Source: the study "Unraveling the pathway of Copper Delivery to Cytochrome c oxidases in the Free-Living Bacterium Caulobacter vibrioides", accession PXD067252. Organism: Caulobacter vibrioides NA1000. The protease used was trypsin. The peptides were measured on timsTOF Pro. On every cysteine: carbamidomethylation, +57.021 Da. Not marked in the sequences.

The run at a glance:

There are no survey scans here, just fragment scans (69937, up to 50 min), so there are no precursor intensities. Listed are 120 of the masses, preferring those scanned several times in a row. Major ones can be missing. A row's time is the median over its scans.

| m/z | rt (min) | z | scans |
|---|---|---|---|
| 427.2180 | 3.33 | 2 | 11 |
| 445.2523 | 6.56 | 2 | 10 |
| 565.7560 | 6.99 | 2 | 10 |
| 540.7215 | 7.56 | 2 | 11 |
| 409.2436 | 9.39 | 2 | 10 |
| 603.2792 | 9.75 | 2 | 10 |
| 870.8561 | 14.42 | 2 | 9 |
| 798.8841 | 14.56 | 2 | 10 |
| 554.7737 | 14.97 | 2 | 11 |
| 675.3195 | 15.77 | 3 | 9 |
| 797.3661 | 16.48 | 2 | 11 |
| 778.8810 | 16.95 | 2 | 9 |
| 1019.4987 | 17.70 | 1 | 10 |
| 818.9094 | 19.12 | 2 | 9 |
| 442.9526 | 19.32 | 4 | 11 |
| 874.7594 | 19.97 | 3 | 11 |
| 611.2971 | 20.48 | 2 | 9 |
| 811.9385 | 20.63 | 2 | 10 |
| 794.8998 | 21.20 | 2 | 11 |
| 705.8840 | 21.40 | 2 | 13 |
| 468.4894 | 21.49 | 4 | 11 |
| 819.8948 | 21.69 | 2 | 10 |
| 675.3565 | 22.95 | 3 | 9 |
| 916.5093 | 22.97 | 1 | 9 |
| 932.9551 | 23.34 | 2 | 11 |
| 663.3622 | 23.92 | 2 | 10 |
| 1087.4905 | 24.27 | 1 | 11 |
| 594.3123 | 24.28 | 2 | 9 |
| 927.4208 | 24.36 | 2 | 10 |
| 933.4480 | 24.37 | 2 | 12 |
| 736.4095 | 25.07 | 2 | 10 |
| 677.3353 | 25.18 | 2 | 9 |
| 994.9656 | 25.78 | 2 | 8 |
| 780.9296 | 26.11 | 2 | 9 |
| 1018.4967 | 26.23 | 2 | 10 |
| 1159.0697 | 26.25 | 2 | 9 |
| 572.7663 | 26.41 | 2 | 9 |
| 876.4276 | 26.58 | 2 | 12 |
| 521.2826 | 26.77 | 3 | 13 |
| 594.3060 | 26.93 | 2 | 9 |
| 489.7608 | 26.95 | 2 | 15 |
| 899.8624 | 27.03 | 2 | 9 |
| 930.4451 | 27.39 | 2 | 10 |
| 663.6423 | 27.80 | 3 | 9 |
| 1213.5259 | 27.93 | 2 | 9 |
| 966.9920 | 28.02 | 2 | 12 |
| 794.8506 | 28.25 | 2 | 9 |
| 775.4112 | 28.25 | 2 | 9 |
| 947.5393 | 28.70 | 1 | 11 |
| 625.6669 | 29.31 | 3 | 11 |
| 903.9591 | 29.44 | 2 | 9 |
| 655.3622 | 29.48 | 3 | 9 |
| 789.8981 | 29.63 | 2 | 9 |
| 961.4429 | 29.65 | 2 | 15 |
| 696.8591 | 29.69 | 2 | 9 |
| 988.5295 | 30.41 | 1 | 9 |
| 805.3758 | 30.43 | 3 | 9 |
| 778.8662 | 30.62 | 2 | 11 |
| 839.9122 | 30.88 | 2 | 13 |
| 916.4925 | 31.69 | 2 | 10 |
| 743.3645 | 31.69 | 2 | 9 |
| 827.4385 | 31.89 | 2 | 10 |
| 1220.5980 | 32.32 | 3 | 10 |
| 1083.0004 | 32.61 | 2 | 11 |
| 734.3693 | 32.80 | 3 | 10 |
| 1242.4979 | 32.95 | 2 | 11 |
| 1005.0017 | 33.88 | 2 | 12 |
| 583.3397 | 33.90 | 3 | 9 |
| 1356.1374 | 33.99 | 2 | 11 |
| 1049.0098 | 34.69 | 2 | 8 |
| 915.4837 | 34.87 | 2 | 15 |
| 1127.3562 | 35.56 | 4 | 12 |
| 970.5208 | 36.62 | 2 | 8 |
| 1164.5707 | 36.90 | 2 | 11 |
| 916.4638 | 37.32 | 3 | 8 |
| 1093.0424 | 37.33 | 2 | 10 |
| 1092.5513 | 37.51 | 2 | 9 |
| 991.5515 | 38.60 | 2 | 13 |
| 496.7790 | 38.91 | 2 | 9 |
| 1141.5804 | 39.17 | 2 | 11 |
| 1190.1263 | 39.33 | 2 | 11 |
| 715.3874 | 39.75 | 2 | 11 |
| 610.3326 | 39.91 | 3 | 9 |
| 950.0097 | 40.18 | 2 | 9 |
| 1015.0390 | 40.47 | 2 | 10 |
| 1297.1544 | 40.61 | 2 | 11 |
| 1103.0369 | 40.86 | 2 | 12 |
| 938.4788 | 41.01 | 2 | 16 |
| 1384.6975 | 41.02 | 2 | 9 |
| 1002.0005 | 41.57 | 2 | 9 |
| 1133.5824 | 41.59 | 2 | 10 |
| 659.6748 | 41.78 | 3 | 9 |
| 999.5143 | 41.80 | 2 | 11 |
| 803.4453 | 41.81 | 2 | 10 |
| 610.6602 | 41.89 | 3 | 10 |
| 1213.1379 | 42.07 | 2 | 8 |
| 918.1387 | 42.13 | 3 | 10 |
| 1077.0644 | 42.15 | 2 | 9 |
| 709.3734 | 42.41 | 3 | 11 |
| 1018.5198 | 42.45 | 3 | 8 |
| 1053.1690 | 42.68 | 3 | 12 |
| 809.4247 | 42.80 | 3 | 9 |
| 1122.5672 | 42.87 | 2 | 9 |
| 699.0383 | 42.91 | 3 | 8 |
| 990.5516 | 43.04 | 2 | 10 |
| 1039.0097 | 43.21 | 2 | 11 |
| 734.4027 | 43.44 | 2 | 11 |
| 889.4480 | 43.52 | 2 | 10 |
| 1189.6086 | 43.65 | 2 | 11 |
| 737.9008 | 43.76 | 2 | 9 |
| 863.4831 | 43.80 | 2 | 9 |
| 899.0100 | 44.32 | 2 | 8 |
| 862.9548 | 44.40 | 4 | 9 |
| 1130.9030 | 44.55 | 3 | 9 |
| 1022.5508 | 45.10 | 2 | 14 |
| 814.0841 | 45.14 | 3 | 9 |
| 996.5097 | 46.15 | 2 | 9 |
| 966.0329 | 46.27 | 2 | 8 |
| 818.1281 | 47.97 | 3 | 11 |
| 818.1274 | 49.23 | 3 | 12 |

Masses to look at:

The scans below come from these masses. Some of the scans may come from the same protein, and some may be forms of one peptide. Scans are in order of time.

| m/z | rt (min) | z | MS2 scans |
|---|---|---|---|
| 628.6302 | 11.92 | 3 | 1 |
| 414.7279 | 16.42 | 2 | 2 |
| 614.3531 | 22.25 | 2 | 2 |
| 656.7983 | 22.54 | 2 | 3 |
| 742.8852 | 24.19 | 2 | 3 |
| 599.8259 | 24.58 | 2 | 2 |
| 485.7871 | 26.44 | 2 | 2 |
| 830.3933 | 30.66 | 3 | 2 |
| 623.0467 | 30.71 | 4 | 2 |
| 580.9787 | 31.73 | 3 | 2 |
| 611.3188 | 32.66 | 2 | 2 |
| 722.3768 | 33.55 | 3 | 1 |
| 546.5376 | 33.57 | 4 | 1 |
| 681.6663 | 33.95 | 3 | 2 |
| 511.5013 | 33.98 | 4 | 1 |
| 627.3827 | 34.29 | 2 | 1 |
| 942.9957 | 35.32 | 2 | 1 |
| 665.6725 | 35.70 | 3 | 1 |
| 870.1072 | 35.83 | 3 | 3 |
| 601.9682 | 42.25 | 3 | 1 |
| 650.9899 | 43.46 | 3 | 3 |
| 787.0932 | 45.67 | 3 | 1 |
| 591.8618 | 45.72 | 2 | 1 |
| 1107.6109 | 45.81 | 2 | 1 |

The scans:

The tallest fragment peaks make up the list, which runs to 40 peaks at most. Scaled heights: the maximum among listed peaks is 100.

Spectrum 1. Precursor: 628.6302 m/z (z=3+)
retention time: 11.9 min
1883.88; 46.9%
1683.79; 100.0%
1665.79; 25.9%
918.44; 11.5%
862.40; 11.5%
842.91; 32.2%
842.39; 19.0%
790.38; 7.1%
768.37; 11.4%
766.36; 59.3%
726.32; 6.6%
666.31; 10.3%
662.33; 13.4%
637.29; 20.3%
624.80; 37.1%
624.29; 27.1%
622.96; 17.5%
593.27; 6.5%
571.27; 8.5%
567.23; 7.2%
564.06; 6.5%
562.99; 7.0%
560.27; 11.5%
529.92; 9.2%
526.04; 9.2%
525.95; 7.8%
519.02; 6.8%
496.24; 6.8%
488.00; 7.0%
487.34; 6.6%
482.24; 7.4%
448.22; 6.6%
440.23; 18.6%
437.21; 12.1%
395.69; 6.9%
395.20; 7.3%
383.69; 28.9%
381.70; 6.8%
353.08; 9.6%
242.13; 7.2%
Match: AEPTHTPQQQPNDQHR
Posterior probability: 90%
From: Uncharacterized protein (CCNA_03970, A0A0H3IWJ9)
Annotation: y14 at 1683.79, y6 at 766.36, p at 1883.88, y6++ at 383.69, y10++ at 624.29, y14-H2O at 1665.79, b6 at 637.29, y14++ at 842.39, y3 at 440.23, p-NH3+++ at 622.96, int. PTHTPQ at 662.33, int. PTHT at 437.21, b8 at 862.40, y11-NH3++ at 666.31

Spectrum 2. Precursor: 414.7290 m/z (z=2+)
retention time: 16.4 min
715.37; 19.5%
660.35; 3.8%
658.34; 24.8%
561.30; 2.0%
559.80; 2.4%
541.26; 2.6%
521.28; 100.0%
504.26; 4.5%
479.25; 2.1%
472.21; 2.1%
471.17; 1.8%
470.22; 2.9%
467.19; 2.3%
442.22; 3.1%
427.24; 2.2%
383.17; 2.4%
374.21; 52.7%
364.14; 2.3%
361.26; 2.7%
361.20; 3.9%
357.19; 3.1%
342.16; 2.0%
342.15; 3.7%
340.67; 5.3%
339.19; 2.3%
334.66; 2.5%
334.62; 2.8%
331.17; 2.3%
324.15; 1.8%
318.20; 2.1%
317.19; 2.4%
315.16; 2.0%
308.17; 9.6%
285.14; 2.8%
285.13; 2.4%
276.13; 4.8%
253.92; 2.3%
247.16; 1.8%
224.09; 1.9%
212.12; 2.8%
Match: LGHFGAAR
Posterior probability: 99%
From: Aminopeptidase N (pepN, P37893)
Annotation: y5 at 521.28, y4 at 374.21, y6 at 658.34, y7 at 715.37, b3 at 308.17, int. FGA at 276.13, y5-NH3 at 504.26, y4-NH3 at 357.19, y3 at 317.19

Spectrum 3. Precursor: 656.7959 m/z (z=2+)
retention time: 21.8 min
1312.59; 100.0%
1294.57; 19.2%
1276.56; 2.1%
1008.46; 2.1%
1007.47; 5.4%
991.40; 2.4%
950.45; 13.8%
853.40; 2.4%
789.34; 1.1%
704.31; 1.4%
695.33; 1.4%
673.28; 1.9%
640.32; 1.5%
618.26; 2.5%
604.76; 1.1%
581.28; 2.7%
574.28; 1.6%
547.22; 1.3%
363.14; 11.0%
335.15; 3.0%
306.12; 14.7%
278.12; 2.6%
Match: GTM(+15.99)GPLESYADR
Posterior probability: 90%
From: Bacteriophage tail tape measure C-terminal domain-containing protein (CA606_18540, A0A290MYV1)
Annotation: p at 1312.59, y8 at 950.45, y9 at 1007.47, y7 at 853.40, b8 at 789.34

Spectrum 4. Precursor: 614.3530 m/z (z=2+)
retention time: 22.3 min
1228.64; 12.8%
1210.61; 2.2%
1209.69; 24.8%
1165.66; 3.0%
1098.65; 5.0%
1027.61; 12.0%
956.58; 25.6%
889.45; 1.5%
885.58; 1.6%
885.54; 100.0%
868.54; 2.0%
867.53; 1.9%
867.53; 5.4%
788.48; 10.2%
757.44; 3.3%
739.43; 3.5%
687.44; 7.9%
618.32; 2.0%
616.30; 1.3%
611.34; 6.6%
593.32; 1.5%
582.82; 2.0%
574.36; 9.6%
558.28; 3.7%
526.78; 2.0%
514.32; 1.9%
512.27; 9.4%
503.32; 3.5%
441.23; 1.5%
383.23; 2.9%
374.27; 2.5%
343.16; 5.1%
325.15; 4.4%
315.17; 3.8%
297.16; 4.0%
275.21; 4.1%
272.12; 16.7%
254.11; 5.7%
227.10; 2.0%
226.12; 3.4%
Match: EAAAPTLAEVKK
Posterior probability: 99%
From: Tryptophan--tRNA ligase (trpS, Q9AC05)
Annotation: y8 at 885.54, y9 at 956.58, b3 at 272.12, y10 at 1027.61, y7 at 788.48, y5 at 574.36, int. PTLAE at 512.27, y6 at 687.44, int. PTLAEV at 611.34, b3-H2O at 254.11, y8-H2O at 867.53, b4 at 343.16, y11 at 1098.65, b4-H2O at 325.15, y2 at 275.21, a4 at 315.17, y4 at 503.32, int. APTL at 383.23, y3 at 374.27, y8-H2O isotope at 868.54

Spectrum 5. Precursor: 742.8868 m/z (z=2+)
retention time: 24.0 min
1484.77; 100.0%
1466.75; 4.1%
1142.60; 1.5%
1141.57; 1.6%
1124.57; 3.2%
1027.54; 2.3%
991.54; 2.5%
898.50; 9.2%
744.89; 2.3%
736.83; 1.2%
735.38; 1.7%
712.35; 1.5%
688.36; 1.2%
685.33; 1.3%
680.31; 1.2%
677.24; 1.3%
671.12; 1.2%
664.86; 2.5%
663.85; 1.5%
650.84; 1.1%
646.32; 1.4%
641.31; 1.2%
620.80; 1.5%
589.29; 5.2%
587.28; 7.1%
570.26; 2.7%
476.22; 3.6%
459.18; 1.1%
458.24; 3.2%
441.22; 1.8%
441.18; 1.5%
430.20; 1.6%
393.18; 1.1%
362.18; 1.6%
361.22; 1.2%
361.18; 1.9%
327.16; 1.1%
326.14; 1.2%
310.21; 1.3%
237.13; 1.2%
Match: TGGKNEPLVLN(+0.98)GER
Posterior probability: 98%
From: Aminopeptidase N (pepN, P37893)
Annotation: p at 1484.77, y8 at 898.50, b6 at 587.28, y5 at 589.29, y4 at 476.22, y10-NH3 at 1124.57, b5 at 458.24, b6-NH3 at 570.26, b10-H2O at 991.54, y9 at 1027.54, y3 at 361.18, b5-NH3 at 441.22, y10 at 1141.57, y12++ at 663.85, int. PLV at 310.21, y6 at 688.36, b4-NH3 at 327.16, y4-NH3 at 459.18

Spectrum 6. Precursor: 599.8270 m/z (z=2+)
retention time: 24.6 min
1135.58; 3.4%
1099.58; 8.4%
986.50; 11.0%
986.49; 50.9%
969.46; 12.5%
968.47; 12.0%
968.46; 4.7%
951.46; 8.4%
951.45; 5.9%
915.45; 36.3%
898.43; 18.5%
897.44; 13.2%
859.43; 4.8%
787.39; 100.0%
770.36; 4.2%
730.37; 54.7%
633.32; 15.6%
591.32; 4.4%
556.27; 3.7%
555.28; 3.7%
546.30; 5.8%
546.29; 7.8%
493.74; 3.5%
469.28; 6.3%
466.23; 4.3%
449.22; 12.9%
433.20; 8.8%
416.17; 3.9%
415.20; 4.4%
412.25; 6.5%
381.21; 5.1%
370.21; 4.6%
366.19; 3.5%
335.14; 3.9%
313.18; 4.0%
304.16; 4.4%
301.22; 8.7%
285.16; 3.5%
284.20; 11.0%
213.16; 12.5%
Match: VLAQGPSIEER
Posterior probability: 99%
From: Ribonuclease, CafA family (CCNA_02426, A0A0H3C9R2)
Annotation: y7 at 787.39, y6 at 730.37, y9 at 986.49, y8 at 915.45, y8-NH3 at 898.43, y5 at 633.32, y8-H2O at 897.44, y8-H2O++ at 449.22, b2 at 213.16, y9-NH3 at 969.46, y9-H2O at 968.47, b3 at 284.20, y3 at 433.20, y10 at 1099.58, y4 at 546.29, b4 at 412.25, b5 at 469.28, int. LAQG at 370.21, y3-H2O at 415.20, p-NH3++ at 591.32, y2 at 304.16, y7-NH3 at 770.36, y3-NH3 at 416.17, y9++ at 493.74

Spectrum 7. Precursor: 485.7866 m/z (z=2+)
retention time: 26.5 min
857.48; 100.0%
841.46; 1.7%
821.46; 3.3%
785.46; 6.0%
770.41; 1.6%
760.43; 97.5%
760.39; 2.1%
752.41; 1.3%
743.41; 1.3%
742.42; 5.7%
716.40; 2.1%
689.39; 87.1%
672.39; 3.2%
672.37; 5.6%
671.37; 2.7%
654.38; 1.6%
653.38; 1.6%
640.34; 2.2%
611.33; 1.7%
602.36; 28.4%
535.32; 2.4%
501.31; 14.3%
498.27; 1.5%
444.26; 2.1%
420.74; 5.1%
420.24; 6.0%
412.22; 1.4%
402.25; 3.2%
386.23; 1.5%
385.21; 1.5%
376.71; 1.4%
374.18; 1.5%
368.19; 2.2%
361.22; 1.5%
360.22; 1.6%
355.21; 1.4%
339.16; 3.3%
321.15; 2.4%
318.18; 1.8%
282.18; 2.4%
Match: LPASTVNLR
Posterior probability: 99%
From: Ribosomal protein L11 methyltransferase (prmA, Q9A838)
Annotation: y8 at 857.48, y7 at 760.43, y6 at 689.39, y5 at 602.36, y4 at 501.31, y8-H2O++ at 420.24, y7-H2O at 742.42, y6-NH3 at 672.37, y8-NH3++ at 420.74, y3 at 402.25, y6-H2O at 671.37, b3 at 282.18, y7-NH3 at 743.41

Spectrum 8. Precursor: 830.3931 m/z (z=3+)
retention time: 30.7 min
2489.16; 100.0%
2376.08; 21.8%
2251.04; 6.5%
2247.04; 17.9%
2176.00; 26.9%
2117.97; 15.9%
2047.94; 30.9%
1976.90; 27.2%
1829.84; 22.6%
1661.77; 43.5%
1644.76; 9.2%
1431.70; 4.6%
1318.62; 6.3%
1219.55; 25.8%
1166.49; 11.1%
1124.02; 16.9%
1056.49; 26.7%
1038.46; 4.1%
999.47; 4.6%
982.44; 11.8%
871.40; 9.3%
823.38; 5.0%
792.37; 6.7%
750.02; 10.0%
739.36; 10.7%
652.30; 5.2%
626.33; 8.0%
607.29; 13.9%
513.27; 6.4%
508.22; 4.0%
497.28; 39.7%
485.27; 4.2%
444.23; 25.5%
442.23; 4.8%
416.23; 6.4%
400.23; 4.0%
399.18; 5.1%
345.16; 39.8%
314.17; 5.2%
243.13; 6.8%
Match: IEAGAAFGTGHHGTTVGCLQAYDR
Posterior probability: 90%
From: Ribosomal protein L11 methyltransferase (prmA, Q9A838)
Annotation: p at 2489.16, y19 at 2047.94, y18 at 1976.90, y21 at 2176.00, y17 at 1829.84, y23 at 2376.08, y22 at 2247.04, y22++ at 1124.02, y8 at 982.44, b2 at 243.13, b6 at 513.27, y5 at 652.30, b3 at 314.17, b5 at 442.23, a6 at 485.27

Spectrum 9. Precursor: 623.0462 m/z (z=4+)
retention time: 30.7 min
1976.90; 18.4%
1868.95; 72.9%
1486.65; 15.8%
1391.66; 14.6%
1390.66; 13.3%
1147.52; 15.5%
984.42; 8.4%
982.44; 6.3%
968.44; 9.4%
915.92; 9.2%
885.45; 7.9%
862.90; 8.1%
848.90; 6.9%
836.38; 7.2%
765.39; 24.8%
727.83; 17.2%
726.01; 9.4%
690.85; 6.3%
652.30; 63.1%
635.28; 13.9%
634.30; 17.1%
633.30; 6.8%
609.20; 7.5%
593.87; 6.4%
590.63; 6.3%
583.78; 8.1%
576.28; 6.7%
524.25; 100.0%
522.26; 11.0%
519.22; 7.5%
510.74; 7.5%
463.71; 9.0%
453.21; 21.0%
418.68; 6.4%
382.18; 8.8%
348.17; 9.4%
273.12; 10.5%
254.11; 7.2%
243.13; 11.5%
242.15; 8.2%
Same neutral mass as scan 8, in a different charge state and at about the same time. Shared peaks include scan 8's b2, y5, y8 and y18.
Match: IEAGAAFGTGHHGTTVGCLQAYDR
Posterior probability: 90%
From: Ribosomal protein L11 methyltransferase (prmA, Q9A838)
Annotation: y4 at 524.25, y5 at 652.30, y6 at 765.39, y3 at 453.21, y18 at 1976.90, y5-H2O at 634.30, b15-H2O isotope at 1391.66, y5-NH3 at 635.28, b15-H2O at 1390.66, b2 at 243.13, b17+++ at 522.26, y2-NH3 at 273.12, y21+++ at 726.01, int. LQ at 242.15, b18++ at 862.90, y4-NH3++ at 254.11, y15++ at 836.38, y11-H2O++ at 633.30, y8 at 982.44

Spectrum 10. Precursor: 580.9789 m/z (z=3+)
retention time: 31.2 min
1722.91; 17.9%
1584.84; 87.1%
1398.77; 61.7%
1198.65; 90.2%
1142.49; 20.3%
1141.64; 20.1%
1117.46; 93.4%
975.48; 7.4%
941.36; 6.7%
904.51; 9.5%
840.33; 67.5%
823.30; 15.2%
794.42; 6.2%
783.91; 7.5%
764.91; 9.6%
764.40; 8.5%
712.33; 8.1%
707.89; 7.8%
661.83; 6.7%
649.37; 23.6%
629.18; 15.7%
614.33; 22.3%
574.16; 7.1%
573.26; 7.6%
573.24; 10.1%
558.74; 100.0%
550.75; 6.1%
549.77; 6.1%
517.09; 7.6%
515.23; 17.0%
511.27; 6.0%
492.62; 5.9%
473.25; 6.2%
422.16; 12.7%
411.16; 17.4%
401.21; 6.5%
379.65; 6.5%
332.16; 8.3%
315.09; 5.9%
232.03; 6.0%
Match: GVGETVGVVTLDGRPER
Posterior probability: 99%
From: Ribonuclease, CafA family (CCNA_02426, A0A0H3C9R2)
Annotation: y11 at 1198.65, y15 at 1584.84, y13 at 1398.77, y12++ at 649.37, y5 at 614.33, y10 at 1141.64, y14++ isotope at 764.91, y14++ at 764.40, y6-NH3 at 712.33, b16++ at 783.91, y3 at 401.21

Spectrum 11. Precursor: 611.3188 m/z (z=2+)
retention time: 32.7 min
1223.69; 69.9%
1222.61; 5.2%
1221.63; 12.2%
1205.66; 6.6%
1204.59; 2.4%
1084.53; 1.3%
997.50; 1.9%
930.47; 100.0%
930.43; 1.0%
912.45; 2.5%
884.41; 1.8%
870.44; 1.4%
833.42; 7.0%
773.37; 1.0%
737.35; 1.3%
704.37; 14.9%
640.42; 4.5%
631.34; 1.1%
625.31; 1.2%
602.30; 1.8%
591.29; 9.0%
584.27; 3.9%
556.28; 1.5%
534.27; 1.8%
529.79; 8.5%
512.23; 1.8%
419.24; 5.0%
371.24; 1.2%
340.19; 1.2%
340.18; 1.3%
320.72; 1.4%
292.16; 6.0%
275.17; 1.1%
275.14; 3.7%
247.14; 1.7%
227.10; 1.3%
Match: YKPELGDLMR
Posterior probability: 99%
From: Aminopeptidase N (pepN, P37893)
Annotation: y8 at 930.47, y6 at 704.37, p at 1221.63, y5 at 591.29, y9++ at 529.79, y7 at 833.42, b2 at 292.16, y3 at 419.24, b2-NH3 at 275.14, int. PELGD at 512.23, y4 at 534.27, int. PE at 227.10, int. PEL at 340.18, b5 at 631.34

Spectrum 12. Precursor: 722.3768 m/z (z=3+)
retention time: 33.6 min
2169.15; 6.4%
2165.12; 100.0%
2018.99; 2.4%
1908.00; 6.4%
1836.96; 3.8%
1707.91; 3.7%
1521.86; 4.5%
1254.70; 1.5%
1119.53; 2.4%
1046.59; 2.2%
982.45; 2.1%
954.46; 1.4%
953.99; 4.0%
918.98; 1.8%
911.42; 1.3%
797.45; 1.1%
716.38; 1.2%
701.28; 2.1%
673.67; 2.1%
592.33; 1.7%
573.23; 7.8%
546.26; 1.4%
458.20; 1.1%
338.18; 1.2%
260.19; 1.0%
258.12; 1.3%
Match: no reliable match

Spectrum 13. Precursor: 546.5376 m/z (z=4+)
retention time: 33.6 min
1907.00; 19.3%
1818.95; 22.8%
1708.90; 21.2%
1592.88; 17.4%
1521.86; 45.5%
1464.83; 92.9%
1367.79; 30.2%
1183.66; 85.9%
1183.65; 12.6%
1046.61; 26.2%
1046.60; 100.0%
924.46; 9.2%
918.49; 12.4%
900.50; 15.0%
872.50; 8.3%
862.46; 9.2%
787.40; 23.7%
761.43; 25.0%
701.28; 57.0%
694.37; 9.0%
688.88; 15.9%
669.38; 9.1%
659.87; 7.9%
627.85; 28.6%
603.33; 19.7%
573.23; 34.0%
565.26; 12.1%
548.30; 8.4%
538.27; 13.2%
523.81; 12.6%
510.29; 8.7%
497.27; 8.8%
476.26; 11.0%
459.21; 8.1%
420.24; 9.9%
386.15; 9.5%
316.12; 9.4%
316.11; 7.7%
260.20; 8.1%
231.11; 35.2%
Match: QFAEDAGPLAHPVRPSSYLK
Posterior probability: 99%
From: Aminopeptidase N (pepN, P37893)
Annotation: y9 at 1046.60, y13 at 1464.83, y10 at 1183.66, b7-H2O at 701.28, y14 at 1521.86, b5-H2O at 573.23, y12 at 1367.79, y11++ at 627.85, y14++ at 761.43, y17-H2O at 1818.95, y15 at 1592.88, y6 at 694.37, b14+++ at 497.27, y4 at 510.29, y2 at 260.20

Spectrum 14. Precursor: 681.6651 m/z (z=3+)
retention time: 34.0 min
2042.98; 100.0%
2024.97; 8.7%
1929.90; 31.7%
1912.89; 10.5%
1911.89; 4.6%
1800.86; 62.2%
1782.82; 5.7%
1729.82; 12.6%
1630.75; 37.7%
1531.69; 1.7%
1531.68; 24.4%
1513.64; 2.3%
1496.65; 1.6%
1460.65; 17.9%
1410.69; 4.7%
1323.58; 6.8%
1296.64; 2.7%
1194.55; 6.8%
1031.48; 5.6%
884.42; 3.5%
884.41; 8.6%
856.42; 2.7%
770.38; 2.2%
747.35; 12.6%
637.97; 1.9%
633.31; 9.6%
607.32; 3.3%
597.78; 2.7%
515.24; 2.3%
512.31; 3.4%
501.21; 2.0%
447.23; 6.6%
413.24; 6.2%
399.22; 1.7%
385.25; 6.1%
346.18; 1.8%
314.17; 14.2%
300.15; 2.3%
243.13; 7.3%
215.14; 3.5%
Match: IEAVVAHEYFHNWTGNR
Posterior probability: 99%
From: Aminopeptidase N (pepN, P37893)
Annotation: p at 2042.98, y15 at 1800.86, y13 at 1630.75, y16 at 1929.90, y11 at 1460.65, b3 at 314.17, y6 at 747.35, y14 at 1729.82, y16-NH3 at 1912.89, y5 at 633.31, y7 at 884.41, b2 at 243.13, y10 at 1323.58, y9 at 1194.55, y4 at 447.23, b4 at 413.24, a4 at 385.25, y15-H2O at 1782.82, y8 at 1031.48, b12 at 1410.69, y16-H2O at 1911.89, a2 at 215.14, b5 at 512.31, y14-H2O++ at 856.42, y9++ at 597.78, b11 at 1296.64, int. EAV at 300.15, int. AHEY at 501.21, y3 at 346.18, int. EAVV at 399.22, y12 at 1531.69

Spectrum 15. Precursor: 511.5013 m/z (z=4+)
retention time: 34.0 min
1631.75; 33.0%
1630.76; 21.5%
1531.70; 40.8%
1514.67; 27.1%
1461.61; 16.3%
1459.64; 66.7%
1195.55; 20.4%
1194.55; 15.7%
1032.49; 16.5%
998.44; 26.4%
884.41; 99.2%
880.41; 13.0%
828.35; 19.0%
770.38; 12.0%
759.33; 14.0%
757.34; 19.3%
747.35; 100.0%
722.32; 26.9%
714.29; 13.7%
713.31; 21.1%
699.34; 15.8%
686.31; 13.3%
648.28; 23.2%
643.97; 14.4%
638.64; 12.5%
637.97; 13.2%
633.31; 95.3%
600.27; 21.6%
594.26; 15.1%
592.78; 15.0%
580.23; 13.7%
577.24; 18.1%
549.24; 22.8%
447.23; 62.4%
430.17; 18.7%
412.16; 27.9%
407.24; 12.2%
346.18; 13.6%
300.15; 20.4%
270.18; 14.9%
Same neutral mass as scan 14, in a different charge state and at about the same time. The peaks in common include scan 14's y3, y4, y5, y6, y7, y9, y12 and y13.
Match: IEAVVAHEYFHNWTGNR
Posterior probability: 99%
From: Aminopeptidase N (pepN, P37893)
Annotation: y6 at 747.35, y7 at 884.41, y5 at 633.31, y4 at 447.23, y12 at 1531.70, y13 isotope at 1631.75, int. HEY-H2O at 412.16, y12-NH3 at 1514.67, y11-NH3++ at 722.32, y13 at 1630.76, int. EAV at 300.15, y9 isotope at 1195.55, y12-H2O++ at 757.34, int. HEY at 430.17, int. HEYF at 577.24, y9 at 1194.55, int. AVV at 270.18, y16+++ at 643.97, y3 at 346.18, int. VVAH at 407.24

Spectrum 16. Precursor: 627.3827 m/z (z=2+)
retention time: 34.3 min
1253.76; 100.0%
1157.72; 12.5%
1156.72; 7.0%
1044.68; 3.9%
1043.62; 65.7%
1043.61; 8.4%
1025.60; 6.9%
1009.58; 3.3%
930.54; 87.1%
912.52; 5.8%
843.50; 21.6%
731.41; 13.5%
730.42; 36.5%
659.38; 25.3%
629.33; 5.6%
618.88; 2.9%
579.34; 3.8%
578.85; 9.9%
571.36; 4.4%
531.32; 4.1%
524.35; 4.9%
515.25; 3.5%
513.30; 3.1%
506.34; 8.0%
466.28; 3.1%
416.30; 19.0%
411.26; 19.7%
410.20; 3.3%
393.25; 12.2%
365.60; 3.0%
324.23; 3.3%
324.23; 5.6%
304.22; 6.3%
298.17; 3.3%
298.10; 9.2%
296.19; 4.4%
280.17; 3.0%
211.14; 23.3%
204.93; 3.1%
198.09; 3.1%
Match: PLISLAQDIKR
Posterior probability: 99%
From: Ribosomal protein L11 methyltransferase (prmA, Q9A838)
Annotation: p at 1253.76, y8 at 930.54, y9 at 1043.62, y6 at 730.42, y5 at 659.38, b2 at 211.14, y7 at 843.50, b4 at 411.26, y3 at 416.30, b4-H2O at 393.25, y10++ at 578.85, b5-H2O at 506.34, y10 at 1156.72, y9-H2O at 1025.60, y8-H2O at 912.52, b3 at 324.23, b5 at 524.35, y4 at 531.32, y4-H2O at 513.30, p-NH3++ at 618.88

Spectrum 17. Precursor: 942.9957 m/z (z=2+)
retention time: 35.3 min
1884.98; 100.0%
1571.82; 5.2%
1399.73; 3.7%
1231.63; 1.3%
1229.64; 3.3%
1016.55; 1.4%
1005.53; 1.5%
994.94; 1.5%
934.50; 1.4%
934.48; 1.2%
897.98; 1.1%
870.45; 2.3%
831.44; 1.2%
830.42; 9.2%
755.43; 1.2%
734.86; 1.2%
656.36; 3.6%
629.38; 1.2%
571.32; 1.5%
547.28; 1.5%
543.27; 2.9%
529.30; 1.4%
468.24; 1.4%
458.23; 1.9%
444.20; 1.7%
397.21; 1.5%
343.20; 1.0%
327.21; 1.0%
Match: no peptide assigned

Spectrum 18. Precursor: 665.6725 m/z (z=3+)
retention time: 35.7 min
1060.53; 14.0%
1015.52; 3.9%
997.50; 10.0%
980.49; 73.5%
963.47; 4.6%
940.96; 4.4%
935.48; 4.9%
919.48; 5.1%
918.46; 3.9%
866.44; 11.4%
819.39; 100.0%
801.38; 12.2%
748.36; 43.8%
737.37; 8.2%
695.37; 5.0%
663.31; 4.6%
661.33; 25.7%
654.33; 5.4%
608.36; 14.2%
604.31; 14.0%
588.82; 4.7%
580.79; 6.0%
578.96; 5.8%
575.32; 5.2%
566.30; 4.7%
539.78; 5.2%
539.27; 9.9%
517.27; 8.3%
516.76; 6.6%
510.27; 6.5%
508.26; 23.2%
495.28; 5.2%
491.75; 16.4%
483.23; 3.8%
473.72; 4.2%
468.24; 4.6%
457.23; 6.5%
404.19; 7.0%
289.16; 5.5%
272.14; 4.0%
Match: FPHLLSNGNPVASGSLDGGR
Posterior probability: 99%
From: Aminopeptidase N (pepN, P37893)
Annotation: y9 at 819.39, b9 at 980.49, y8 at 748.36, y7 at 661.33, y11++ at 508.26, b5 at 608.36, y6 at 604.31, b10-NH3 at 1060.53, y9-H2O at 801.38, b8 at 866.44, y11-H2O at 997.50, b10++ at 539.27, y5 at 517.27, y4 at 404.19, y3 at 289.16, b4 at 495.28, b11++ at 588.82, b9-NH3 at 963.47, y3-NH3 at 272.14, y10 at 918.46, y11 at 1015.52

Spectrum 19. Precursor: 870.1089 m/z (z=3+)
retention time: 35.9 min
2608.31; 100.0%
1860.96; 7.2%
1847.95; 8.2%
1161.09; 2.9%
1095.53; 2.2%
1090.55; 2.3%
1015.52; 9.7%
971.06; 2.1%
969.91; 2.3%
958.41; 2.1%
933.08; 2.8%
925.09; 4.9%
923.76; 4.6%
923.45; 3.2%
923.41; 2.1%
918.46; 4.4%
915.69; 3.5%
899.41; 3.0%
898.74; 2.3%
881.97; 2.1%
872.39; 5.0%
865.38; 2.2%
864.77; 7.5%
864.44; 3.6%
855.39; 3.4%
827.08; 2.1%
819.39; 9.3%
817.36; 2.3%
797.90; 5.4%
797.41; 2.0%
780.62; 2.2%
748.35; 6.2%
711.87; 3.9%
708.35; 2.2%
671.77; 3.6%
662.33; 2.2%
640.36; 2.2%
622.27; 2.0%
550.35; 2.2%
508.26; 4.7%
Against scan 18, this peptide measures about 613.31 Da heavier. Recurring here: scan 18's y8, y9, y10, y11 and y11++.
Match: IEADGKFPHLLSNGNPVASGSLDGGR
Posterior probability: 90%
From: Aminopeptidase N (pepN, P37893)
Annotation: p at 2608.31, y11 at 1015.52, y9 at 819.39, y19 at 1847.95, p-NH3+++ isotope at 864.77, b18 at 1860.96, y8 at 748.35, y11++ at 508.26, y10 at 918.46, b13++ at 711.87, p-NH3+++ at 864.44, y22++ at 1090.55, b15++ at 797.41

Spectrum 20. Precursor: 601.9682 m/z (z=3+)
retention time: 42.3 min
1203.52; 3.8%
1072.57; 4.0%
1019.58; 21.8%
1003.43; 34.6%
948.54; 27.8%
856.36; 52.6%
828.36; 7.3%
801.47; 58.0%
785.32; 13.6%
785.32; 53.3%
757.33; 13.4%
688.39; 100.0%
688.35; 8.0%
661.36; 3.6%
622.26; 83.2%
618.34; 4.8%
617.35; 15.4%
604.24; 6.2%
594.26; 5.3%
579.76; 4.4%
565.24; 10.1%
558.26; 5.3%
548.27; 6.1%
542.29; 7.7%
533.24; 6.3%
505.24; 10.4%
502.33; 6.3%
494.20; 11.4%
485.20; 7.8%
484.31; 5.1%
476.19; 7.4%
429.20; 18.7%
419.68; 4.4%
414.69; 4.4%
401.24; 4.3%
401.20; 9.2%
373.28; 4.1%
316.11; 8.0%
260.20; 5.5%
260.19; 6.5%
Match: HDPSGAGYAFLADEILK
Posterior probability: 99%
From: Aminopeptidase N (pepN, P37893)
Annotation: y6 at 688.39, b7 at 622.26, y7 at 801.47, b9 at 856.36, b10 at 1003.43, y8 at 948.54, y9 at 1019.58, int. LADE at 429.20, y5 at 617.35, b8 at 785.32, a8 at 757.33, b5 at 494.20, b6 at 565.24, b5-H2O at 476.19, a9 at 828.36, y4 at 502.33, int. PSGAGY at 533.24, b7-H2O at 604.24, y2 at 260.20, a7 at 594.26, y4-H2O at 484.31, b9-H2O++ at 419.68, y7++ at 401.24, y3 at 373.28

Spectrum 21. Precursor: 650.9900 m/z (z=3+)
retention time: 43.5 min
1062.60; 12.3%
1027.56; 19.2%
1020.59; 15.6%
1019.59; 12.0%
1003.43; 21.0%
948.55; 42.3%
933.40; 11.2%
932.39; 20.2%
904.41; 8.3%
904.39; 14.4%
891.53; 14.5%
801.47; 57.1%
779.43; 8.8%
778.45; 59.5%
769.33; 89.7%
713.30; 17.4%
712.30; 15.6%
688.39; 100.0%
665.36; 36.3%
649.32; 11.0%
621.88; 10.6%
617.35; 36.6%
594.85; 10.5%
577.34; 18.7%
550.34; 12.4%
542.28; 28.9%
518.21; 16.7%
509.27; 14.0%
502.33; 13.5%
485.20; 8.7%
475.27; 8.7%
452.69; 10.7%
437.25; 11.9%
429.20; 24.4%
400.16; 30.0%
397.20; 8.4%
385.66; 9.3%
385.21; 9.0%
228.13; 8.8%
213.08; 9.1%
Compared with scan 20, the neutral mass is about 147.07 Da heavier. Shared peaks include that scan's y4, y5, y6, y7, y8 and y9. Moved by the same mass: scan 20's b6 to 712.30 (b7 here), b7 to 769.33 (b8 here), b8 to 932.39 (b9 here), b9 to 1003.43 (b10 here).
Match: FHDPSGAGYAFLADEILK
Posterior probability: 99%
From: Aminopeptidase N (pepN, P37893)
Annotation: y6 at 688.39, b8 at 769.33, y7 at 801.47, y8 at 948.55, y5 at 617.35, b3 at 400.16, int. LADE at 429.20, b10 at 1003.43, b9 at 932.39, b7 at 712.30, a9 at 904.39, y4 at 502.33, y9 at 1019.59

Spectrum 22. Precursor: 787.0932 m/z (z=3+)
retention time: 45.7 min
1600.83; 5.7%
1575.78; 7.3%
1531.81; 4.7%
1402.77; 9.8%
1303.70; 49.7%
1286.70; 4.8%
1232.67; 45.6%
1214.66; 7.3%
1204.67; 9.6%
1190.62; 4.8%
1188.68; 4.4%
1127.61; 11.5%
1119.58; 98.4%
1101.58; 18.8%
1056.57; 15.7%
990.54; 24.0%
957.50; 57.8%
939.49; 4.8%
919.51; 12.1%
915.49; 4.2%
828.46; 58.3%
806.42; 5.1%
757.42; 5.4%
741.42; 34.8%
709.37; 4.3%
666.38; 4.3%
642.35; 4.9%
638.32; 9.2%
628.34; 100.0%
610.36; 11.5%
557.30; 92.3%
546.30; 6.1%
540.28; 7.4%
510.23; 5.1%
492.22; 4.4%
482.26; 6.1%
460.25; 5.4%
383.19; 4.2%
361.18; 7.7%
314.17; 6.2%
Match: GFGTFKPALAELAVESLAPVGER
Posterior probability: 99%
From: Tryptophan--tRNA ligase (trpS, Q9AC05)
Annotation: y6 at 628.34, b11 at 1119.58, y5 at 557.30, y8 at 828.46, y9 at 957.50, b13 at 1303.70, b12 at 1232.67, y7 at 741.42, b10 at 990.54, b11-H2O at 1101.58, y10 at 1056.57, b9 at 919.51, y11 at 1127.61, b14 at 1402.77, a12 at 1204.67, b6 at 638.32, y3 at 361.18, y5-NH3 at 540.28, b12-H2O at 1214.66, int. LAE at 314.17, int. PALAE at 482.26, b16-H2O at 1600.83, y4 at 460.25, b5 at 510.23, b8 at 806.42, y9-H2O at 939.49, b15 at 1531.81, b5-H2O at 492.22, int. PVGE at 383.19

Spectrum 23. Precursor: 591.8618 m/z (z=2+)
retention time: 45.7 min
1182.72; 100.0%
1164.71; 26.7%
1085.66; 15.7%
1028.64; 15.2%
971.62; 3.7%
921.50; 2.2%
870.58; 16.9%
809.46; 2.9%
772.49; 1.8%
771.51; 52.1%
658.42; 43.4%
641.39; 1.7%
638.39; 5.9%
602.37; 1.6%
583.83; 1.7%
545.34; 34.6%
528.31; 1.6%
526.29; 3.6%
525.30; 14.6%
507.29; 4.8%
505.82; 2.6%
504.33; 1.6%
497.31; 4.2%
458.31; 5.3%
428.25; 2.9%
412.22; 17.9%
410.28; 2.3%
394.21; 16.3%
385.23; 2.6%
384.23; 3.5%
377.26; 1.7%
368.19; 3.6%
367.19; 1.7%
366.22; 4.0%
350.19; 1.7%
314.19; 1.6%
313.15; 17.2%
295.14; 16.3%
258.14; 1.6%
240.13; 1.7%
Match: PGGTVILSGLLR
Posterior probability: 99%
From: Ribosomal protein L11 methyltransferase (prmA, Q9A838)
Annotation: p at 1182.72, y7 at 771.51, y6 at 658.42, y5 at 545.34, b5 at 412.22, b4 at 313.15, y8 at 870.58, b4-H2O at 295.14, b5-H2O at 394.21, y11 at 1085.66, y10 at 1028.64, b6 at 525.30, b7 at 638.39, y4 at 458.31, b6-H2O at 507.29, a6 at 497.31, y9 at 971.62, y10-H2O++ at 505.82, int. GTV-H2O at 240.13, y6-NH3 at 641.39, int. GTV at 258.14, y5-NH3 at 528.31

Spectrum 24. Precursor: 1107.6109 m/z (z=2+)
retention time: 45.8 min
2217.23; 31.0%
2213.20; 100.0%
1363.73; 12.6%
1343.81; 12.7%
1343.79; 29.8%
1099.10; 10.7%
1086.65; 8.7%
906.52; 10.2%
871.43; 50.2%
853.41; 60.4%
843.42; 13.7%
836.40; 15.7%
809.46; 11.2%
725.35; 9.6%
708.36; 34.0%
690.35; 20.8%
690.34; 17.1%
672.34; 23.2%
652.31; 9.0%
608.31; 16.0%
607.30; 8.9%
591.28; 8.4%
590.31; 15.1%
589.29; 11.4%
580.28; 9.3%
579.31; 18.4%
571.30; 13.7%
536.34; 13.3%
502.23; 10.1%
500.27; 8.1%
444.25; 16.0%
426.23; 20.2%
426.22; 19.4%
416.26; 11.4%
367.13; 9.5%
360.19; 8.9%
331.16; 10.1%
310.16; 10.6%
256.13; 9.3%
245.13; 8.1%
Match: SSVGLYTYPVLQAADILIYK
Posterior probability: 90%
From: Tryptophan--tRNA ligase (trpS, Q9AC05)
Annotation: b8-H2O at 853.41, b8 at 871.43, b7 at 708.36, y12 at 1343.79, b7-H2O at 690.35, b5-H2O at 426.23, a6 at 579.31, b5 at 444.25, a8 at 843.42, y4 at 536.34, b6-H2O at 589.29, p-NH3++ at 1099.10, y8 at 906.52, b4 at 331.16, b3-H2O at 256.13, int. YPV at 360.19, b6 at 607.30

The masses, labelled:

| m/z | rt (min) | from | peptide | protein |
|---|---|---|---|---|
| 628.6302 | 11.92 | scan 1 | AEPTHTPQQQPNDQHR | Uncharacterized protein (A0A0H3IWJ9) |
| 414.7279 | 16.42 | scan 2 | LGHFGAAR | pepN |
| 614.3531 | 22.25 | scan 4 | EAAAPTLAEVKK | trpS |
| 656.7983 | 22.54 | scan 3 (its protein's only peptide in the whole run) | GTM(+15.99)GPLESYADR | Bacteriophage tail tape measure C-terminal domain-containing protein (A0A290MYV1) (rests on one peptide) |
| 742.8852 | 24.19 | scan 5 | TGGKNEPLVLN(+0.98)GER | pepN |
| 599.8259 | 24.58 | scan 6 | VLAQGPSIEER | Ribonuclease, CafA family (A0A0H3C9R2) |
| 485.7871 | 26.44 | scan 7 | LPASTVNLR | prmA |
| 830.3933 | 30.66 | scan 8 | IEAGAAFGTGHHGTTVGCLQAYDR | prmA |
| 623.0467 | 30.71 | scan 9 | IEAGAAFGTGHHGTTVGCLQAYDR | prmA |
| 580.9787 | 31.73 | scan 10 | GVGETVGVVTLDGRPER | Ribonuclease, CafA family (A0A0H3C9R2) |
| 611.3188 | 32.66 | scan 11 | YKPELGDLMR | pepN |
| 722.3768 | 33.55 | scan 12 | no label | - |
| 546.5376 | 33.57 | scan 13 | QFAEDAGPLAHPVRPSSYLK | pepN |
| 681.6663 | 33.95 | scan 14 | IEAVVAHEYFHNWTGNR | pepN |
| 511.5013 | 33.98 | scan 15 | IEAVVAHEYFHNWTGNR | pepN |
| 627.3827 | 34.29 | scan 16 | PLISLAQDIKR | prmA |
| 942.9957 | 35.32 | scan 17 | no label | - |
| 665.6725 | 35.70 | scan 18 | FPHLLSNGNPVASGSLDGGR | pepN |
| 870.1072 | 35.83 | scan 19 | IEADGKFPHLLSNGNPVASGSLDGGR | pepN |
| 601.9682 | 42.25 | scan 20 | HDPSGAGYAFLADEILK | pepN |
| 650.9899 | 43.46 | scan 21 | FHDPSGAGYAFLADEILK | pepN |
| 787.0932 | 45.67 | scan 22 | GFGTFKPALAELAVESLAPVGER | trpS |
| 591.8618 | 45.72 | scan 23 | PGGTVILSGLLR | prmA |
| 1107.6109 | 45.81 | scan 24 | SSVGLYTYPVLQAADILIYK | trpS |

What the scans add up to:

- Scans 2, 5, 11, 13, 14, 15, 18, 19, 20 and 21: 9 peptides of Aminopeptidase N (pepN, P37893). These scans cover residues 46-59, 148-173, 293-309, 354-373, 694-701, 790-807 and 829-838 of its 863 residues.
- Scans 4, 22 and 24: 3 peptides of Tryptophan--tRNA ligase (trpS, Q9AC05). These scans cover residues 130-149, 280-302 and 326-337 of its 344 residues.
- Scans 6 and 10: 2 peptides of Ribonuclease, CafA family (CCNA_02426, A0A0H3C9R2). These scans cover residues 16-32 and 119-129 of its 353 residues.
- Scans 7, 8, 9, 16 and 23: 4 peptides of Ribosomal protein L11 methyltransferase (prmA, Q9A838). These scans cover residues 111-143, 229-239 and 243-254 of its 288 residues.